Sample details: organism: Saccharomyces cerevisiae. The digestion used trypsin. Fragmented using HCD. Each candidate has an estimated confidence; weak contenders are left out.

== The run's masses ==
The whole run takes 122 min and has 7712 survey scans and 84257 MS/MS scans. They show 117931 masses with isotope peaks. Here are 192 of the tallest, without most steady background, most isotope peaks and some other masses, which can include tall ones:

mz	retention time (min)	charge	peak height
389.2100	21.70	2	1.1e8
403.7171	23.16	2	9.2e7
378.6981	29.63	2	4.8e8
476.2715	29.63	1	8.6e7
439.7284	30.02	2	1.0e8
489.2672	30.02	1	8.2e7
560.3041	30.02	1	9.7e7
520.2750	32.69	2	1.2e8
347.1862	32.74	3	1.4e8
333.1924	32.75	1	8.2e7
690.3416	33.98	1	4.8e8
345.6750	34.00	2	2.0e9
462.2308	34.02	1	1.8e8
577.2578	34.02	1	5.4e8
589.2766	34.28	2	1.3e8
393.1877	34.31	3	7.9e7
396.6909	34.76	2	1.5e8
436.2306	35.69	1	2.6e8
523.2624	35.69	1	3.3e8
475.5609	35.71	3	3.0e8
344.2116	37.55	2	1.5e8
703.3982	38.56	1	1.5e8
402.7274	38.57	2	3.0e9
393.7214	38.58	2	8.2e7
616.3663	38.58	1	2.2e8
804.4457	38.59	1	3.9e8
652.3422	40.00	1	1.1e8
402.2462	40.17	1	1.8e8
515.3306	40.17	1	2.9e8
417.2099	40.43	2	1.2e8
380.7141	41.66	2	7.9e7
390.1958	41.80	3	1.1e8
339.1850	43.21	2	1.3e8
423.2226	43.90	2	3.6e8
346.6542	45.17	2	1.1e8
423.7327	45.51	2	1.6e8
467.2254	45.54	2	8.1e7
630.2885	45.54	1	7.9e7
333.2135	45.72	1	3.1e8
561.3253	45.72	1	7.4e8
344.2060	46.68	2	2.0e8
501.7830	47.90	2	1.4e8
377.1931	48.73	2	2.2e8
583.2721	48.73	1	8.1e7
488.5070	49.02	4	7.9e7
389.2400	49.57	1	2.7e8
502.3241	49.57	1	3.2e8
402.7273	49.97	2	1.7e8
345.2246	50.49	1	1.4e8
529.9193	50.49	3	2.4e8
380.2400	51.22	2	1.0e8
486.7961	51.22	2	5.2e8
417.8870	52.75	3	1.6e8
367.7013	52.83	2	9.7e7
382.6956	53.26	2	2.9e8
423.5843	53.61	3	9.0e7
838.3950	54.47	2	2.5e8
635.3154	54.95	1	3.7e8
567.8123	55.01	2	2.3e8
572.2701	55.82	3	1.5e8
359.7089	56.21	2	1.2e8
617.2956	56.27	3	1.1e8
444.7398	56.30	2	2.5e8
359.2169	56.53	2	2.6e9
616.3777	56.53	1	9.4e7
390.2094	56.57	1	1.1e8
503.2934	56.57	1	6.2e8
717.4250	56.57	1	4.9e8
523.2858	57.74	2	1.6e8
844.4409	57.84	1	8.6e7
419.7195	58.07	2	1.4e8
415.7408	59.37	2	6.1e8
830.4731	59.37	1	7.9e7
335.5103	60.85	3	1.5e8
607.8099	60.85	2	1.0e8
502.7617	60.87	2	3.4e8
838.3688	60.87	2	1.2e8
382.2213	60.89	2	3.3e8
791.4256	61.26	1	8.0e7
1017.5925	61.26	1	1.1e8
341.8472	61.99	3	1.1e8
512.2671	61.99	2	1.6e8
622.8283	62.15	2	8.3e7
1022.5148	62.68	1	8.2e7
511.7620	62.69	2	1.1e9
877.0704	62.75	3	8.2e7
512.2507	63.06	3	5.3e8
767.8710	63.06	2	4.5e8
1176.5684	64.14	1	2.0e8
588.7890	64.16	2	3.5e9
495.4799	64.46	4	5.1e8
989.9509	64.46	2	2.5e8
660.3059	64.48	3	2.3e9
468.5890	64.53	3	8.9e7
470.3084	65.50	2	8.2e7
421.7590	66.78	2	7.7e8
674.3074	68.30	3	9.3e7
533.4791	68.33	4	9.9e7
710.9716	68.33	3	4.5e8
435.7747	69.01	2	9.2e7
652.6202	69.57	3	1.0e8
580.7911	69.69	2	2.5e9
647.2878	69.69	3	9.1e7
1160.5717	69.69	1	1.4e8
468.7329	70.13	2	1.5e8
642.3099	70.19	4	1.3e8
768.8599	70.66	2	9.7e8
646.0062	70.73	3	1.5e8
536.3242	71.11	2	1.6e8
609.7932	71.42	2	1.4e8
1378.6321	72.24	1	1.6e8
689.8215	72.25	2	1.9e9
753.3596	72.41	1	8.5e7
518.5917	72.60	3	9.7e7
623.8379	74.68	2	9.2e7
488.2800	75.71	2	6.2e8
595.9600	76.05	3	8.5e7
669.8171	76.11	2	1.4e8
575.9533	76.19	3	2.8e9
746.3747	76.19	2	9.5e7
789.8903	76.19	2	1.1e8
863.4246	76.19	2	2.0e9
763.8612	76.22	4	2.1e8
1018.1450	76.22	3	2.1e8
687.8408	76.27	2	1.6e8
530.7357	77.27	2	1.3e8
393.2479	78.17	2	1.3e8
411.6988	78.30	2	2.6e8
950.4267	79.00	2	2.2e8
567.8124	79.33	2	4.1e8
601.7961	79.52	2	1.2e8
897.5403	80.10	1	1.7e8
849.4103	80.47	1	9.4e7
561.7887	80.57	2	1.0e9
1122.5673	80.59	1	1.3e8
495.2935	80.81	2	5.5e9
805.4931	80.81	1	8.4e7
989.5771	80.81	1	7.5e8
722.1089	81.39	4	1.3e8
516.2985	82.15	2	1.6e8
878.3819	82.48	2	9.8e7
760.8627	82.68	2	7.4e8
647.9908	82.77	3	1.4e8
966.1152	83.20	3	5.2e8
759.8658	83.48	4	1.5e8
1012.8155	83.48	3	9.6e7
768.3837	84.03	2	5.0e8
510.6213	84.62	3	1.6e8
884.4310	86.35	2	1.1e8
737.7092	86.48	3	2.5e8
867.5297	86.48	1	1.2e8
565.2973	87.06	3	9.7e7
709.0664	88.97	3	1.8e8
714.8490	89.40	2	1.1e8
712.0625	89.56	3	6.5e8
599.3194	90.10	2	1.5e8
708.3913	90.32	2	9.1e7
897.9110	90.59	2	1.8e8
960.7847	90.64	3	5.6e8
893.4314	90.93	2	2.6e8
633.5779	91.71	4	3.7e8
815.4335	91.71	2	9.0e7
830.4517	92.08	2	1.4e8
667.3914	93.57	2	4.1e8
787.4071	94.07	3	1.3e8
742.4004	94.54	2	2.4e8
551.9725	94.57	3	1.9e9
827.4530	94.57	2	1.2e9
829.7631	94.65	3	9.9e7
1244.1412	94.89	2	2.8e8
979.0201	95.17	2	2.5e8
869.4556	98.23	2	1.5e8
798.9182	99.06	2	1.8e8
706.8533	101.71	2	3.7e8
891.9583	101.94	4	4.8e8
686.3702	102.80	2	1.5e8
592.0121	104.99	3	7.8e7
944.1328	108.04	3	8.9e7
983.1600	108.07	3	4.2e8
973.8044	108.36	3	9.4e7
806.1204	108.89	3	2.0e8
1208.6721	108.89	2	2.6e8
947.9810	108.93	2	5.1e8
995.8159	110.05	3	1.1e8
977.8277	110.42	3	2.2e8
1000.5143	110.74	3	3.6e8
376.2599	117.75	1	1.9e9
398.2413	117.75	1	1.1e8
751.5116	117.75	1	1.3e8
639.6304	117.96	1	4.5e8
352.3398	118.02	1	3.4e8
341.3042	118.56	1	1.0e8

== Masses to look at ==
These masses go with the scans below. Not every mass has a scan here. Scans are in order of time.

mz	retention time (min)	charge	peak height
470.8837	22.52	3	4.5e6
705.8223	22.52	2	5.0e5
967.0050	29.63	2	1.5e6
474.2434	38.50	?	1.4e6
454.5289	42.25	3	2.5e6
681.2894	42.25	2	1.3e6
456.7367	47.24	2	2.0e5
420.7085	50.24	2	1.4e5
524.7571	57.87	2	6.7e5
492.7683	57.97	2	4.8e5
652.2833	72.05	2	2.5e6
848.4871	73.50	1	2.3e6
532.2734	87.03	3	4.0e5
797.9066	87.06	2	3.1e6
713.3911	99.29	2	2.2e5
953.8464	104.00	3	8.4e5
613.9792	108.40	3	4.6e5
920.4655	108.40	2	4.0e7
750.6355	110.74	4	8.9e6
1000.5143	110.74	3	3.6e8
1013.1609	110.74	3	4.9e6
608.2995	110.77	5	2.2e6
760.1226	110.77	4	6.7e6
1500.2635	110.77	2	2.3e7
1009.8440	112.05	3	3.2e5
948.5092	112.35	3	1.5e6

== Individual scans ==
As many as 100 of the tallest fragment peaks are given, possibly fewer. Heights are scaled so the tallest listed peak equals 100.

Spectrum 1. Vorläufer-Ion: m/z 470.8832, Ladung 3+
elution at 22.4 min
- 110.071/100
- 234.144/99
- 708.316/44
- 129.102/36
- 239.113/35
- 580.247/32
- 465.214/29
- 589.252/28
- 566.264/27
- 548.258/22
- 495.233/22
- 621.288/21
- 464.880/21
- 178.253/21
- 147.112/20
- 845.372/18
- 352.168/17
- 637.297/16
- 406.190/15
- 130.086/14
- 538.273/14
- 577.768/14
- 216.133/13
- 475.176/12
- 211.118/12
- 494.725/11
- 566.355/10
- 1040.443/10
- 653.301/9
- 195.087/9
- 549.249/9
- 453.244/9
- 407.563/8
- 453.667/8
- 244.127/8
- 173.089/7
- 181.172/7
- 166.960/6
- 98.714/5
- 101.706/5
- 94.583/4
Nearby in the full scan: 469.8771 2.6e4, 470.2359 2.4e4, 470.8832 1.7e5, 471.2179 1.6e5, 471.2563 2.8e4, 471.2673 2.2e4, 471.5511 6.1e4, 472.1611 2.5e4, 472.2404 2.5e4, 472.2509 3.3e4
Best match: HTANAAHSSQGDSK (almost certain, 99%)
Matched peaks: 110.071 (Imm-H); 129.102 (y1-H2O); 130.086 (y1-NH3); 147.112 (y1); 195.087 (y4-NH3(2+)); 211.118 (a2); 216.133 (y2-H2O); 234.144 (y2); 239.113 (b2); 352.168 (b7(2+)); 406.190 (y4); 464.880 (precursor-H2O(3+)); 465.214 (precursor-NH3(3+)); 494.725 (b10-NH3(2+)); 495.233 (b5); 538.273 (a6); 548.258 (b6-H2O); 549.249 (b6-NH3); 566.264 (b6); 577.768 (y12-H2O(2+)); 580.247 (b12-H2O(2+)); 589.252 (b12(2+)); 621.288 (y6); 637.297 (y13(2+)); 708.316 (y7); 845.372 (y8)

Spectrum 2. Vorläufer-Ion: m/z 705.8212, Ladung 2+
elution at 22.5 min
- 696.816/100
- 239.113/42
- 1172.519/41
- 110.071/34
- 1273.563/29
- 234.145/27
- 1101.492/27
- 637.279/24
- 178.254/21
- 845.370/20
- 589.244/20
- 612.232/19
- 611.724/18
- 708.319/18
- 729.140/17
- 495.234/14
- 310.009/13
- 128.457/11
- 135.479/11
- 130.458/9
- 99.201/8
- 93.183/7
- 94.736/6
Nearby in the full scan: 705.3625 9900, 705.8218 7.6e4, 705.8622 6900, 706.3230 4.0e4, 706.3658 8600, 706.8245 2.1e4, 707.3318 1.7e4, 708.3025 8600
The same neutral mass as scan 1, at another charge and at about the same time. Shared peaks include scan 1's b2, b5, b12(2+), y2, y7 and y8.
Best match: HTANAAHSSQGDSK (almost certain, 99%)
Matched peaks: 110.071 (Imm-H); 234.145 (y2); 239.113 (b2); 495.234 (b5); 589.244 (b12(2+)); 696.816 (precursor-H2O(2+)); 708.319 (y7); 845.370 (y8); 1101.492 (y11); 1172.519 (y12); 1273.563 (y13)

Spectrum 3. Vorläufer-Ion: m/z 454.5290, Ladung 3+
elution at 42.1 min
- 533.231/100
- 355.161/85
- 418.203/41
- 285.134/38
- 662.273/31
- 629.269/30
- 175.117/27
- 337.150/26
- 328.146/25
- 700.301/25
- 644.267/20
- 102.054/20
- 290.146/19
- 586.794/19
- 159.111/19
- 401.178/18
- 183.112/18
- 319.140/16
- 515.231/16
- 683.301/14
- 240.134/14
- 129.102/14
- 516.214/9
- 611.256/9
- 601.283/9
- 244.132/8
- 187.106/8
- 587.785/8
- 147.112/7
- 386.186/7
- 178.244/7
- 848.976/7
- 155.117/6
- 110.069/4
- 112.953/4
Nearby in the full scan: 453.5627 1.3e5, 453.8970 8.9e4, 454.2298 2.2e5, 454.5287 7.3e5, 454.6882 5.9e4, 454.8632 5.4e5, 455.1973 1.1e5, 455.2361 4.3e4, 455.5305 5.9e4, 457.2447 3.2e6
Best match: FHTENAEDQDR (almost certain, 99%)
Matched peaks: 102.054 (Imm-E); 110.069 (Imm-H); 175.117 (y1); 285.134 (b2); 290.146 (y2); 386.186 (b3); 401.178 (y3-NH3); 418.203 (y3); 515.231 (b4); 516.214 (y4-NH3); 533.231 (y4); 611.256 (b5-H2O); 629.269 (b5); 644.267 (y5-H2O); 662.273 (y5); 700.301 (b6)

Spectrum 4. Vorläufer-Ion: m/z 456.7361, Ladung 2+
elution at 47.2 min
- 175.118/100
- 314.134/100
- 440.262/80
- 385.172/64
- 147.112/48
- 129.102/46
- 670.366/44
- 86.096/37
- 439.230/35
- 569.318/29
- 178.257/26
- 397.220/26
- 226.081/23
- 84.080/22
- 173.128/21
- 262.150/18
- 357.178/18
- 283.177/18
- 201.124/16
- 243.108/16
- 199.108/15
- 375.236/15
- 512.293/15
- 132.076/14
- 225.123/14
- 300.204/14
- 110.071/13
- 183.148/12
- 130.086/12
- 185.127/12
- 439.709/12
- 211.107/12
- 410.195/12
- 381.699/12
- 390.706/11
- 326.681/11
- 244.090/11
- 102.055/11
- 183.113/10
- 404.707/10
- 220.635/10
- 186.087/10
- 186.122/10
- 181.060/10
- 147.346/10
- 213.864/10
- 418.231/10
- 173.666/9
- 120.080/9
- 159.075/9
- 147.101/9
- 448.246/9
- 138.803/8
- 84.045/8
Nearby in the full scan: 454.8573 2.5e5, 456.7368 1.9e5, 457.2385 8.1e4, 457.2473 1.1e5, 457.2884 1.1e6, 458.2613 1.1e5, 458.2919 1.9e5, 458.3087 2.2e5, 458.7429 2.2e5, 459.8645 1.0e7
Best match: NQTGHISR (almost certain, 99%)
Matched peaks: 84.045 (Imm-Q-NH3); 86.096 (Imm-L/I); 110.071 (Imm-H); 175.118 (y1); 226.081 (b2-NH3); 243.108 (b2); 262.150 (y2); 326.681 (y6-H2O(2+)); 375.236 (y3); 390.706 (y7-H2O(2+)); 512.293 (y4); 569.318 (y5); 670.366 (y6)

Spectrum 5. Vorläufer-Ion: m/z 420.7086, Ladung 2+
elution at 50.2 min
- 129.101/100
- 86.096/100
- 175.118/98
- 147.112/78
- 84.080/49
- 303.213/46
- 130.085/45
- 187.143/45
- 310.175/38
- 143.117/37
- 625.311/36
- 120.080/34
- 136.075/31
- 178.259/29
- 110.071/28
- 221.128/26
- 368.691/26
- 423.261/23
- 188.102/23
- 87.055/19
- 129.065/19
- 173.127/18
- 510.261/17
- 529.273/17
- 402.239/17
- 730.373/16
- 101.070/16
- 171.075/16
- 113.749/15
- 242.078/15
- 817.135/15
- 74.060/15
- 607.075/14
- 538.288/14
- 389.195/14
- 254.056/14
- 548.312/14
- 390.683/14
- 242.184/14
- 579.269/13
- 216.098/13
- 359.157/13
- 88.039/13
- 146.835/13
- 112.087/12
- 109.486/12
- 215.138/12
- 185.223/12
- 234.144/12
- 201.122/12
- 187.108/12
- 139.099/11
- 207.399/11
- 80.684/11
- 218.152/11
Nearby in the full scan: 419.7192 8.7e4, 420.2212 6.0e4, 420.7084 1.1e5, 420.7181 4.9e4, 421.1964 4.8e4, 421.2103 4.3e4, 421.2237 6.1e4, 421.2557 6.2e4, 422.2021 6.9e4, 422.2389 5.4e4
Best match: NTSDLYK (highly likely, 95%)
Matched peaks: 74.060 (Imm-T); 84.080 (Imm-K-NH3); 86.096 (Imm-L/I); 87.055 (a1); 88.039 (Imm-D); 129.101 (y1-H2O); 130.085 (y1-NH3); 136.075 (Imm-Y); 147.112 (y1); 188.102 (a2); 216.098 (b2); 310.175 (y2); 423.261 (y3); 538.288 (y4); 625.311 (y5)

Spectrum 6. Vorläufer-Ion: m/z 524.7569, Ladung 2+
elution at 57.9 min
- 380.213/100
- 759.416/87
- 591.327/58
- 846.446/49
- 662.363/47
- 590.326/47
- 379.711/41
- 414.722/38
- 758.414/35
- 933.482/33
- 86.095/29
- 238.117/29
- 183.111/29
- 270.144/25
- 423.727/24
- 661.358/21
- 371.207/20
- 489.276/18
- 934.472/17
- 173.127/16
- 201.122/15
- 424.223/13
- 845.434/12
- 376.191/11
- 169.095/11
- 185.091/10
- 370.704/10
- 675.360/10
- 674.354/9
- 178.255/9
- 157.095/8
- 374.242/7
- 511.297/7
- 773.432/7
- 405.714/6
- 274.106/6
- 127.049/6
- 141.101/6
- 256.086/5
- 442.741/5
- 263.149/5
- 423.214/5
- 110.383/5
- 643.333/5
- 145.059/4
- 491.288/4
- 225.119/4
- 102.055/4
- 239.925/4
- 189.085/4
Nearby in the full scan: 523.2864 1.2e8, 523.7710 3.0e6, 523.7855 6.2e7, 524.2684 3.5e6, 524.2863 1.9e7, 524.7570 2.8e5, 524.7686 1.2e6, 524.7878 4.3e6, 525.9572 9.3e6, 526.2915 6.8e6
Best match: unknown

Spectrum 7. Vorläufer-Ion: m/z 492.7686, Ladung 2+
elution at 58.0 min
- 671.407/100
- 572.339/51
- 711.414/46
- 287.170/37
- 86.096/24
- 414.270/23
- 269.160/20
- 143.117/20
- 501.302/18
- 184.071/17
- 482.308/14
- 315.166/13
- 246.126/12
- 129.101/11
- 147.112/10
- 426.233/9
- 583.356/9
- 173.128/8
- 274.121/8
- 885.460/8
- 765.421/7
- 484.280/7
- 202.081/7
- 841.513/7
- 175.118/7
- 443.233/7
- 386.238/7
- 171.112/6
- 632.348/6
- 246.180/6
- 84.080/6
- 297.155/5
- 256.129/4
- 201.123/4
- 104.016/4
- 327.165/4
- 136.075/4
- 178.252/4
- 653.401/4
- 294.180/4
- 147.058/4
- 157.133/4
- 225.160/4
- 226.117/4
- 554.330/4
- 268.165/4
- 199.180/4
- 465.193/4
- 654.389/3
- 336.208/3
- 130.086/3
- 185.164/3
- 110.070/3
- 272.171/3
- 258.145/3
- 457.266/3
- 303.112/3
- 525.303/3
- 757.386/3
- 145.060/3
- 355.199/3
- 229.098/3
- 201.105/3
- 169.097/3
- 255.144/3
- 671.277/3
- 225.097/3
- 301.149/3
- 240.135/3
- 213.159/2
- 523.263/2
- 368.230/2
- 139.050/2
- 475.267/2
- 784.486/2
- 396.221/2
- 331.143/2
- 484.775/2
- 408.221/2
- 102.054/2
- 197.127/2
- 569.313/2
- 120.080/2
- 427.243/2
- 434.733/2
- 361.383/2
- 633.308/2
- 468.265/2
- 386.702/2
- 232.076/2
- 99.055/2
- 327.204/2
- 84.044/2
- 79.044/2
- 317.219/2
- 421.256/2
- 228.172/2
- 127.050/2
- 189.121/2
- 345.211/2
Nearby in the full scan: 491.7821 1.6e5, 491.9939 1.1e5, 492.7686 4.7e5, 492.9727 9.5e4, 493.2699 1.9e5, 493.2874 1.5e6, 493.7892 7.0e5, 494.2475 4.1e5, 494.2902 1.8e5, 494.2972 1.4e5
Best match: VC[+71.0371]GATPLPR (highly likely, 90%)
Matched peaks: 86.096 (Imm-L/I); 175.118 (y1); 246.126 (a2); 255.144 (y2-NH3); 272.171 (y2); 274.121 (b2); 303.112 (internal C[+71.0371]GA); 327.165 (internal GATP); 331.143 (b3); 368.230 (y3-NH3); 443.233 (y8(2+)); 482.308 (y4); 583.356 (y5); 654.389 (y6); 711.414 (y7); 885.460 (y8)

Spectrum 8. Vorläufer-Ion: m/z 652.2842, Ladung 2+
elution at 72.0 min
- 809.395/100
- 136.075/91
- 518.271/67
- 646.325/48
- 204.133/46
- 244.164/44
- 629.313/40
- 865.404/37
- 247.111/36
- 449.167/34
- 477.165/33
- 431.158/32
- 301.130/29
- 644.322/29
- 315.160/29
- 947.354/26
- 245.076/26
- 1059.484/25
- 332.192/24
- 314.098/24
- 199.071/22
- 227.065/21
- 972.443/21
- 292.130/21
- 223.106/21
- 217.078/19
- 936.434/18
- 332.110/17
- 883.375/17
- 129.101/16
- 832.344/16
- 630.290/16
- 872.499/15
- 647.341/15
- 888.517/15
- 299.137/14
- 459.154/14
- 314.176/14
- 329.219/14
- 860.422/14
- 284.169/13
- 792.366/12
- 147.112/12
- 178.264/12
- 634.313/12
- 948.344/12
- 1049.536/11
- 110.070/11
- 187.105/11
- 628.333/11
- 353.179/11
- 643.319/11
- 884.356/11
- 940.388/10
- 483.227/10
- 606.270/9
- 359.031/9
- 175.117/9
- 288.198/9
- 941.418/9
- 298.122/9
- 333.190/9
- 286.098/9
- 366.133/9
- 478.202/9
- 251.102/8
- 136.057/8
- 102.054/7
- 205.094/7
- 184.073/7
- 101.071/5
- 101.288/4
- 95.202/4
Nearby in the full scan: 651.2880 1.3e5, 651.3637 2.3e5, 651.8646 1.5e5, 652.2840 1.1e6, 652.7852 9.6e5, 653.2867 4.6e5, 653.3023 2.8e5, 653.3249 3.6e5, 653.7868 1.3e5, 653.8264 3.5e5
Best match: EDSYYQWQGK (almost certain, 99%)
Matched peaks: 101.071 (Imm-Q); 102.054 (a1); 129.101 (y1-H2O); 136.075 (Imm-Y); 147.112 (y1); 187.105 (y2-NH3); 204.133 (y2); 217.078 (a2); 223.106 (internal SY-CO); 227.065 (b2-H2O); 245.076 (b2); 251.102 (internal SY); 292.130 (internal YQ); 314.098 (b3-H2O); 315.160 (y5-NH3(2+)); 332.110 (b3); 332.192 (y3); 477.165 (b4-H2O); 518.271 (y4); 646.325 (y5); 792.366 (y6-NH3); 809.395 (y6); 972.443 (y7); 1059.484 (y8)

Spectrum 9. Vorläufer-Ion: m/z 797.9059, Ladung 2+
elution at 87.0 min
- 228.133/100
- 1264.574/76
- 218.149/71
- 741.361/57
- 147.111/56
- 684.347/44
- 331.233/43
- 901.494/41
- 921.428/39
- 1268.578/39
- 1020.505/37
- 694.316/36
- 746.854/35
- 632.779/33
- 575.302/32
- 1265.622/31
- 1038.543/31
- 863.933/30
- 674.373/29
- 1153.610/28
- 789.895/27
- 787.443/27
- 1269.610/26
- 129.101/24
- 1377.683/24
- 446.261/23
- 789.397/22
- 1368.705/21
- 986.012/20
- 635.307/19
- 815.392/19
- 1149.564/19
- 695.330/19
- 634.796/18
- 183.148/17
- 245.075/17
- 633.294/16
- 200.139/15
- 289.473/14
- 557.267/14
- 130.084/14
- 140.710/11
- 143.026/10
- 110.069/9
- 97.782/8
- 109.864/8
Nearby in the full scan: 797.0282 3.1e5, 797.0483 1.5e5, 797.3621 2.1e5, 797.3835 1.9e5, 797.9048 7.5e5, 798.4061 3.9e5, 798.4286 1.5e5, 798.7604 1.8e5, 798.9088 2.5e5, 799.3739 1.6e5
Best match: LNVDDHNLVEDLAK (almost certain, 99%)
Matched peaks: 110.069 (Imm-H); 129.101 (y1-H2O); 130.084 (y1-NH3); 147.111 (y1); 200.139 (a2); 218.149 (y2); 228.133 (b2); 245.075 (internal ED); 331.233 (y3); 446.261 (y4); 557.267 (b5); 575.302 (y5); 674.373 (y6); 684.347 (y12(2+)); 694.316 (b6); 741.361 (y13(2+)); 787.443 (y7); 789.397 (precursor-NH3(2+)); 789.895 (precursor-NH3(2+) M+1); 901.494 (y8); 921.428 (b8); 1020.505 (b9); 1038.543 (y9); 1149.564 (b10); 1264.574 (b11); 1377.683 (b12)

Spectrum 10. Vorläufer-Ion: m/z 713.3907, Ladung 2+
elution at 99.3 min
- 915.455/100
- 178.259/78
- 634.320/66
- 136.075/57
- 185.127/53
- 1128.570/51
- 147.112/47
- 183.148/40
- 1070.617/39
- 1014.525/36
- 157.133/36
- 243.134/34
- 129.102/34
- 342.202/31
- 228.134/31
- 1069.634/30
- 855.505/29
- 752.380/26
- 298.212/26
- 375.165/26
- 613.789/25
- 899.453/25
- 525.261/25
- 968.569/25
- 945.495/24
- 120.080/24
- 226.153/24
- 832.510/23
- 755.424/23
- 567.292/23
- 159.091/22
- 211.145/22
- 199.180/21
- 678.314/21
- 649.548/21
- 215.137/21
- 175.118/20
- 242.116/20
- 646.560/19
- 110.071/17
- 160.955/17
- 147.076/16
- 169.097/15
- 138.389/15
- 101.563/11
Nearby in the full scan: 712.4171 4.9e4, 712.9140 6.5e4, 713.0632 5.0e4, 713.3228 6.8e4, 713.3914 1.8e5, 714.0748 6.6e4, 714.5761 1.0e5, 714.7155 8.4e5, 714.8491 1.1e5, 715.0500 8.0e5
Best match: ALINVYNLSGSFK (almost certain, 99%)
Matched peaks: 120.080 (Imm-F); 129.102 (y1-H2O); 136.075 (Imm-Y); 147.112 (y1); 157.133 (a2); 185.127 (b2); 298.212 (b3); 525.261 (y5); 752.380 (y7); 915.455 (y8); 1014.525 (y9); 1128.570 (y10)

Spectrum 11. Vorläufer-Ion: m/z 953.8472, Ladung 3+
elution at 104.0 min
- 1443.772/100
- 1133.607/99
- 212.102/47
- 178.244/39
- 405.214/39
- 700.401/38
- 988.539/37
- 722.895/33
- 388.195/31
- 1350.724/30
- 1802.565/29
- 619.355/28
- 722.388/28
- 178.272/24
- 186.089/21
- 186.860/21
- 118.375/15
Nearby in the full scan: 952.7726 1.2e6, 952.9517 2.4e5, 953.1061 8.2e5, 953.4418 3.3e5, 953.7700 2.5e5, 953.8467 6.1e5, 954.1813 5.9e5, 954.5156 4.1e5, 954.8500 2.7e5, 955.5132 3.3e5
Best match: QYLITQNGSIQGLPNVPQELKDLYK (about even, 60%)
Matched peaks: 212.102 (internal PN); 405.214 (b3); 722.388 (y12(2+)); 722.895 (y12(2+) M+1); 1133.607 (y9); 1443.772 (y12)

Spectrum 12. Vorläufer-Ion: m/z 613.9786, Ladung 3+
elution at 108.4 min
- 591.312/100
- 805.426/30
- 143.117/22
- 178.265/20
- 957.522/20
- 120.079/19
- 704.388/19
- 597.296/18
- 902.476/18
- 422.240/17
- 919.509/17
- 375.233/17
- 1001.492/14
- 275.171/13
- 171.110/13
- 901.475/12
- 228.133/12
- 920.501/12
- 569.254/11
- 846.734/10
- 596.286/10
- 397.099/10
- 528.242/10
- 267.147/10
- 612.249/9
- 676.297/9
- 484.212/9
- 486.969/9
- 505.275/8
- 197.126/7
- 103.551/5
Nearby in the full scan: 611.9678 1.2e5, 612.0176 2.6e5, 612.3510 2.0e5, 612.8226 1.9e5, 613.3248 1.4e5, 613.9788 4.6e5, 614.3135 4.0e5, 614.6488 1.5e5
Best match: GLGANDFFVNTISELSR (highly likely, 90%)
Matched peaks: 120.079 (Imm-F); 143.117 (a2); 171.110 (b2); 228.133 (b3); 375.233 (y3); 528.242 (b6); 591.312 (y5); 704.388 (y6); 805.426 (y7); 901.475 (y8-H2O); 902.476 (y8-NH3)

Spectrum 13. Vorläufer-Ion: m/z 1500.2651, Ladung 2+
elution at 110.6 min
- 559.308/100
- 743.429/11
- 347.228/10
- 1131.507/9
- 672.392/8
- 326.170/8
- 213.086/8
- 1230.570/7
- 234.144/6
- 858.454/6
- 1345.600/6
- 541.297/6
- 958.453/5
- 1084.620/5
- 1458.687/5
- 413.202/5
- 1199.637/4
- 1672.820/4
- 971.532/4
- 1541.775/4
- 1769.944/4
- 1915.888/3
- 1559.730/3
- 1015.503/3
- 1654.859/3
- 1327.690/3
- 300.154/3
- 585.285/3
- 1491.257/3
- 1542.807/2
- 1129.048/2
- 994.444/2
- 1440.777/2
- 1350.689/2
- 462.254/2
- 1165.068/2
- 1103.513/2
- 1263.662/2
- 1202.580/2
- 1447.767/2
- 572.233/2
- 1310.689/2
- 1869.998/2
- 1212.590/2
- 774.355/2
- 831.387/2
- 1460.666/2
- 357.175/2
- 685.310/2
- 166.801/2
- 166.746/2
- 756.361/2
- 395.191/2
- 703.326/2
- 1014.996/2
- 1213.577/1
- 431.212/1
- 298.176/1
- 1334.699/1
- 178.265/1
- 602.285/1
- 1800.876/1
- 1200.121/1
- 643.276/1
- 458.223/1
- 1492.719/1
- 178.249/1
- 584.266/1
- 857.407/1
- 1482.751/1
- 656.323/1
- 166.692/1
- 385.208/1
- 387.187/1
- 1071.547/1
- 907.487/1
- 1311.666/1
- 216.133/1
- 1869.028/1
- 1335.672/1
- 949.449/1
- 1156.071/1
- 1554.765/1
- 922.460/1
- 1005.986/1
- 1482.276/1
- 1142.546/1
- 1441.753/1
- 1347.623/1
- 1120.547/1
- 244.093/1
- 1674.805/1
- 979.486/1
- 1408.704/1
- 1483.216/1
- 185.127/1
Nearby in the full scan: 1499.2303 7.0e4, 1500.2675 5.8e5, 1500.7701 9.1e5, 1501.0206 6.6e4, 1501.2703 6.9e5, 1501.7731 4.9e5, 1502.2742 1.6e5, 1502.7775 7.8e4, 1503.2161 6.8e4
Best match: AIDSSQTAGYHVDLTIQDLLDAIPDISK (almost certain, 99%)
Matched peaks: 185.127 (b2); 213.086 (internal PD); 216.133 (y2-H2O); 234.144 (y2); 244.093 (internal QD); 300.154 (b3); 326.170 (internal IPD); 347.228 (y3); 357.175 (internal IQD); 387.187 (b4); 413.202 (internal PDIS); 458.223 (internal TIQD); 462.254 (y4); 541.297 (y5-H2O); 559.308 (y5); 584.266 (b6-H2O); 602.285 (b6); 672.392 (y6); 685.310 (b7-H2O); 703.326 (b7); 743.429 (y7); 756.361 (b8-H2O); 774.355 (b8); 831.387 (b9); 858.454 (y8); 949.449 (b18-H2O(2+)); 958.453 (b18(2+)); 971.532 (y9); 994.444 (b10); 1005.986 (b19-H2O(2+)); 1014.996 (b19(2+)); 1015.503 (b19(2+) M+1); 1071.547 (b20(2+)); 1084.620 (y10); 1103.513 (a11); 1120.547 (b21-NH3(2+)); 1129.048 (b21(2+)); 1131.507 (b11); 1156.071 (b22-NH3(2+)); 1199.637 (y11); 1202.580 (a12); 1212.590 (b23-NH3(2+)); 1230.570 (b12); 1263.662 (y23(2+)); 1310.689 (y12-NH3); 1327.690 (y12); 1345.600 (b13); 1350.689 (y25(2+)); 1440.777 (y13); 1458.687 (b14); 1491.257 (precursor-H2O(2+)); 1559.730 (b15); 1672.820 (b16); 1769.944 (y16); 1800.876 (b17); 1869.028 (y17); 1915.888 (b18)

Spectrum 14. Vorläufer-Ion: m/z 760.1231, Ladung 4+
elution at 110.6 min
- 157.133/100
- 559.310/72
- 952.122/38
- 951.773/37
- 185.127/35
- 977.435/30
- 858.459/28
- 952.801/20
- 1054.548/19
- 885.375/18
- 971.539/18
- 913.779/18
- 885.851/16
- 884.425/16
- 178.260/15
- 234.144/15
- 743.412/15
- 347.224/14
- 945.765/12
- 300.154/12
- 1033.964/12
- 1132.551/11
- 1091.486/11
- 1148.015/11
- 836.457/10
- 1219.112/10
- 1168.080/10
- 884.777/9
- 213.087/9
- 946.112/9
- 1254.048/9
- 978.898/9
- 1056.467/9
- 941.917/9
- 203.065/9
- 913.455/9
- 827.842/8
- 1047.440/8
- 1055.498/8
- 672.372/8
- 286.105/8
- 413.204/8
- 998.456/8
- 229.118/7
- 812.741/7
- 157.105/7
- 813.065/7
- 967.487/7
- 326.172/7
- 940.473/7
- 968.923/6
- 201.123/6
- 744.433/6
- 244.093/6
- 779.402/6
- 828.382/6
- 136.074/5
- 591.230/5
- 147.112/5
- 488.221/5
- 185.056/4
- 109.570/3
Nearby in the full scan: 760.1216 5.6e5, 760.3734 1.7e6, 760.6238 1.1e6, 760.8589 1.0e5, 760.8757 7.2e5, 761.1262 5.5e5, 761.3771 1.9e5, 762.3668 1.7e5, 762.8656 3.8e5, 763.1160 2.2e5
Against scan 13, the neutral mass is about 37.95 Da heavier. Shared peaks include that scan's b2, b3, y2, y3, y5, y7, y8 and y9. Shifted by that mass, divided by the ion's charge: that scan's b18(2+) to 977.435, b19(2+) to 1033.964, b21(2+) to 1148.015.
Best match: AIDSSQTAGYHVDLTIQDLLDAIPDISK with a calcium ion in place of two protons (+37.947 Da) (unlocalised) (highly likely, 90%)
Matched peaks: 136.074 (Imm-Y); 147.112 (y1); 157.133 (a2); 185.056 (internal DS-H2O); 185.127 (b2); 201.123 (internal IS); 203.065 (internal DS); 213.087 (internal PD); 229.118 (internal ID); 234.144 (y2); 244.093 (internal QD); 300.154 (b3); 326.172 (internal IPD); 347.224 (y3); 413.204 (internal PDIS); 559.310 (y5); 743.412 (y7); 812.741 (y22(3+)); 858.459 (y8); 884.425 (y24(3+)); 913.455 (y25(3+)); 951.773 (y26(3+)); 968.923 (b18-NH3(2+)); 971.539 (y9); 977.435 (b18(2+)); 1033.964 (b19(2+)); 1132.551 (y20(2+)); 1148.015 (b21(2+)); 1168.080 (y21(2+))

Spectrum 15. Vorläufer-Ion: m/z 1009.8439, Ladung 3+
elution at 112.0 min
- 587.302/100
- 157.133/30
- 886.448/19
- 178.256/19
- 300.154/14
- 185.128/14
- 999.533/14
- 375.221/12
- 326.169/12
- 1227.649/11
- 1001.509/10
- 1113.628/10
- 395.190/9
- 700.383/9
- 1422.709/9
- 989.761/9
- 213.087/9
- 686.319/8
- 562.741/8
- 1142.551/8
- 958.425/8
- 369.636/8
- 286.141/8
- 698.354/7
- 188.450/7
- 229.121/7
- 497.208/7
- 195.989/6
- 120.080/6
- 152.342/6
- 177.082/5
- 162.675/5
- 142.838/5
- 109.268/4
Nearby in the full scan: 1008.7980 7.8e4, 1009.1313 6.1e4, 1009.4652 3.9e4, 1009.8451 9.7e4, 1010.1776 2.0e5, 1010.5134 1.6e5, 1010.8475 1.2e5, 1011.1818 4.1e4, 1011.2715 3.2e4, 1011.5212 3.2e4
Best match: AIDSSQTAGYHVDLTIQDLLDAIPDIS(fo)K (about even, 40%)
Matched peaks: 157.133 (a2); 185.128 (b2); 213.087 (internal PD); 300.154 (b3); 326.169 (internal IPD); 375.221 (y3); 587.302 (y5); 700.383 (y6); 886.448 (y8); 999.533 (y9); 1227.649 (y11)

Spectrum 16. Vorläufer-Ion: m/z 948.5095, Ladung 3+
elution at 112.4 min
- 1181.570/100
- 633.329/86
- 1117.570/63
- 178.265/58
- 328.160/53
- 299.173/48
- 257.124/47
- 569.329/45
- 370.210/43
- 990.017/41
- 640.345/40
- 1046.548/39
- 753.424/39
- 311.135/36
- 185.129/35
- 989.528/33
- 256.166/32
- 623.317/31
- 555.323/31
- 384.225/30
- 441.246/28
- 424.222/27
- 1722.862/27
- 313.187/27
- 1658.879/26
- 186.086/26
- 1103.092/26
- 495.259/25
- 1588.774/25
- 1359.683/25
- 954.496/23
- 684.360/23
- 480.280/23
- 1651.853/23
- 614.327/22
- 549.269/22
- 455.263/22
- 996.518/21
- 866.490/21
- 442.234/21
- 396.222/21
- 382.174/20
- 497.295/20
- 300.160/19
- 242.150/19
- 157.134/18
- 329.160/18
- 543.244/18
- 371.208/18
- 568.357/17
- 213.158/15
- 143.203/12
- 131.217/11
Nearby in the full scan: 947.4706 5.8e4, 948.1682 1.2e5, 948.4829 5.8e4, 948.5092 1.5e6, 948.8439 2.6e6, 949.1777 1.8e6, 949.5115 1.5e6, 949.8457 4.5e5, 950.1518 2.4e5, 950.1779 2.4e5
Best match: IANAAAQLIAAIADIELPHGAWPELM(ox)K (highly likely, 90%)
Matched peaks: 157.134 (a2); 185.129 (b2); 256.166 (internal IAA); 257.124 (internal ANA); 299.173 (b3); 313.187 (internal AQL); 328.160 (internal ANAA); 370.210 (b4); 384.225 (internal AAQL); 424.222 (b5-NH3); 441.246 (b5); 495.259 (b6-NH3); 569.329 (y5-CH4SO); 623.317 (b7-NH3); 633.329 (y5); 640.345 (b7); 753.424 (b8); 989.528 (y18(2+)); 1181.570 (y10); 1722.862 (y15)

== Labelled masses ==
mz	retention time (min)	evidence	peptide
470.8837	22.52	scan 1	HTANAAHSSQGDSK
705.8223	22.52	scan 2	HTANAAHSSQGDSK
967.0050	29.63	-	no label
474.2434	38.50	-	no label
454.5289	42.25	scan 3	FHTENAEDQDR
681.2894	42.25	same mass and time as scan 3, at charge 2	FHTENAEDQDR
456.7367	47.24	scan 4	NQTGHISR
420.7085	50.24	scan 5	NTSDLYK
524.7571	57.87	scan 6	no label
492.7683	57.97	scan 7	VC[+71.0371]GATPLPR
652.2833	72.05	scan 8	EDSYYQWQGK
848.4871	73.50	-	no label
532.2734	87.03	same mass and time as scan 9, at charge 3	LNVDDHNLVEDLAK
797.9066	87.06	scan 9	LNVDDHNLVEDLAK
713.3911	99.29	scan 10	ALINVYNLSGSFK
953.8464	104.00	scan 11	QYLITQNGSIQGLPNVPQELKDLYK (uncertain)
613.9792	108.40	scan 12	GLGANDFFVNTISELSR
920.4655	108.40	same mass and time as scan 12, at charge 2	GLGANDFFVNTISELSR
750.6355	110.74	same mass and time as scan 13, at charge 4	AIDSSQTAGYHVDLTIQDLLDAIPDISK
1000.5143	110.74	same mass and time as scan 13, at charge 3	AIDSSQTAGYHVDLTIQDLLDAIPDISK
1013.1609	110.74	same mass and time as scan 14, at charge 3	AIDSSQTAGYHVDLTIQDLLDAIPDISK, carrying a calcium ion in place of two protons (+37.947 Da) at an undetermined site
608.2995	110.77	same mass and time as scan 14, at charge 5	AIDSSQTAGYHVDLTIQDLLDAIPDISK plus a calcium ion in place of two protons (+37.947 Da), site not determined
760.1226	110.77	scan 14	AIDSSQTAGYHVDLTIQDLLDAIPDISK with a calcium ion in place of two protons (+37.947 Da); the site is not settled
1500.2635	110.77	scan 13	AIDSSQTAGYHVDLTIQDLLDAIPDISK
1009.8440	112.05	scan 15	AIDSSQTAGYHVDLTIQDLLDAIPDIS(fo)K (only a guess)
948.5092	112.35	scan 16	IANAAAQLIAAIADIELPHGAWPELM(ox)K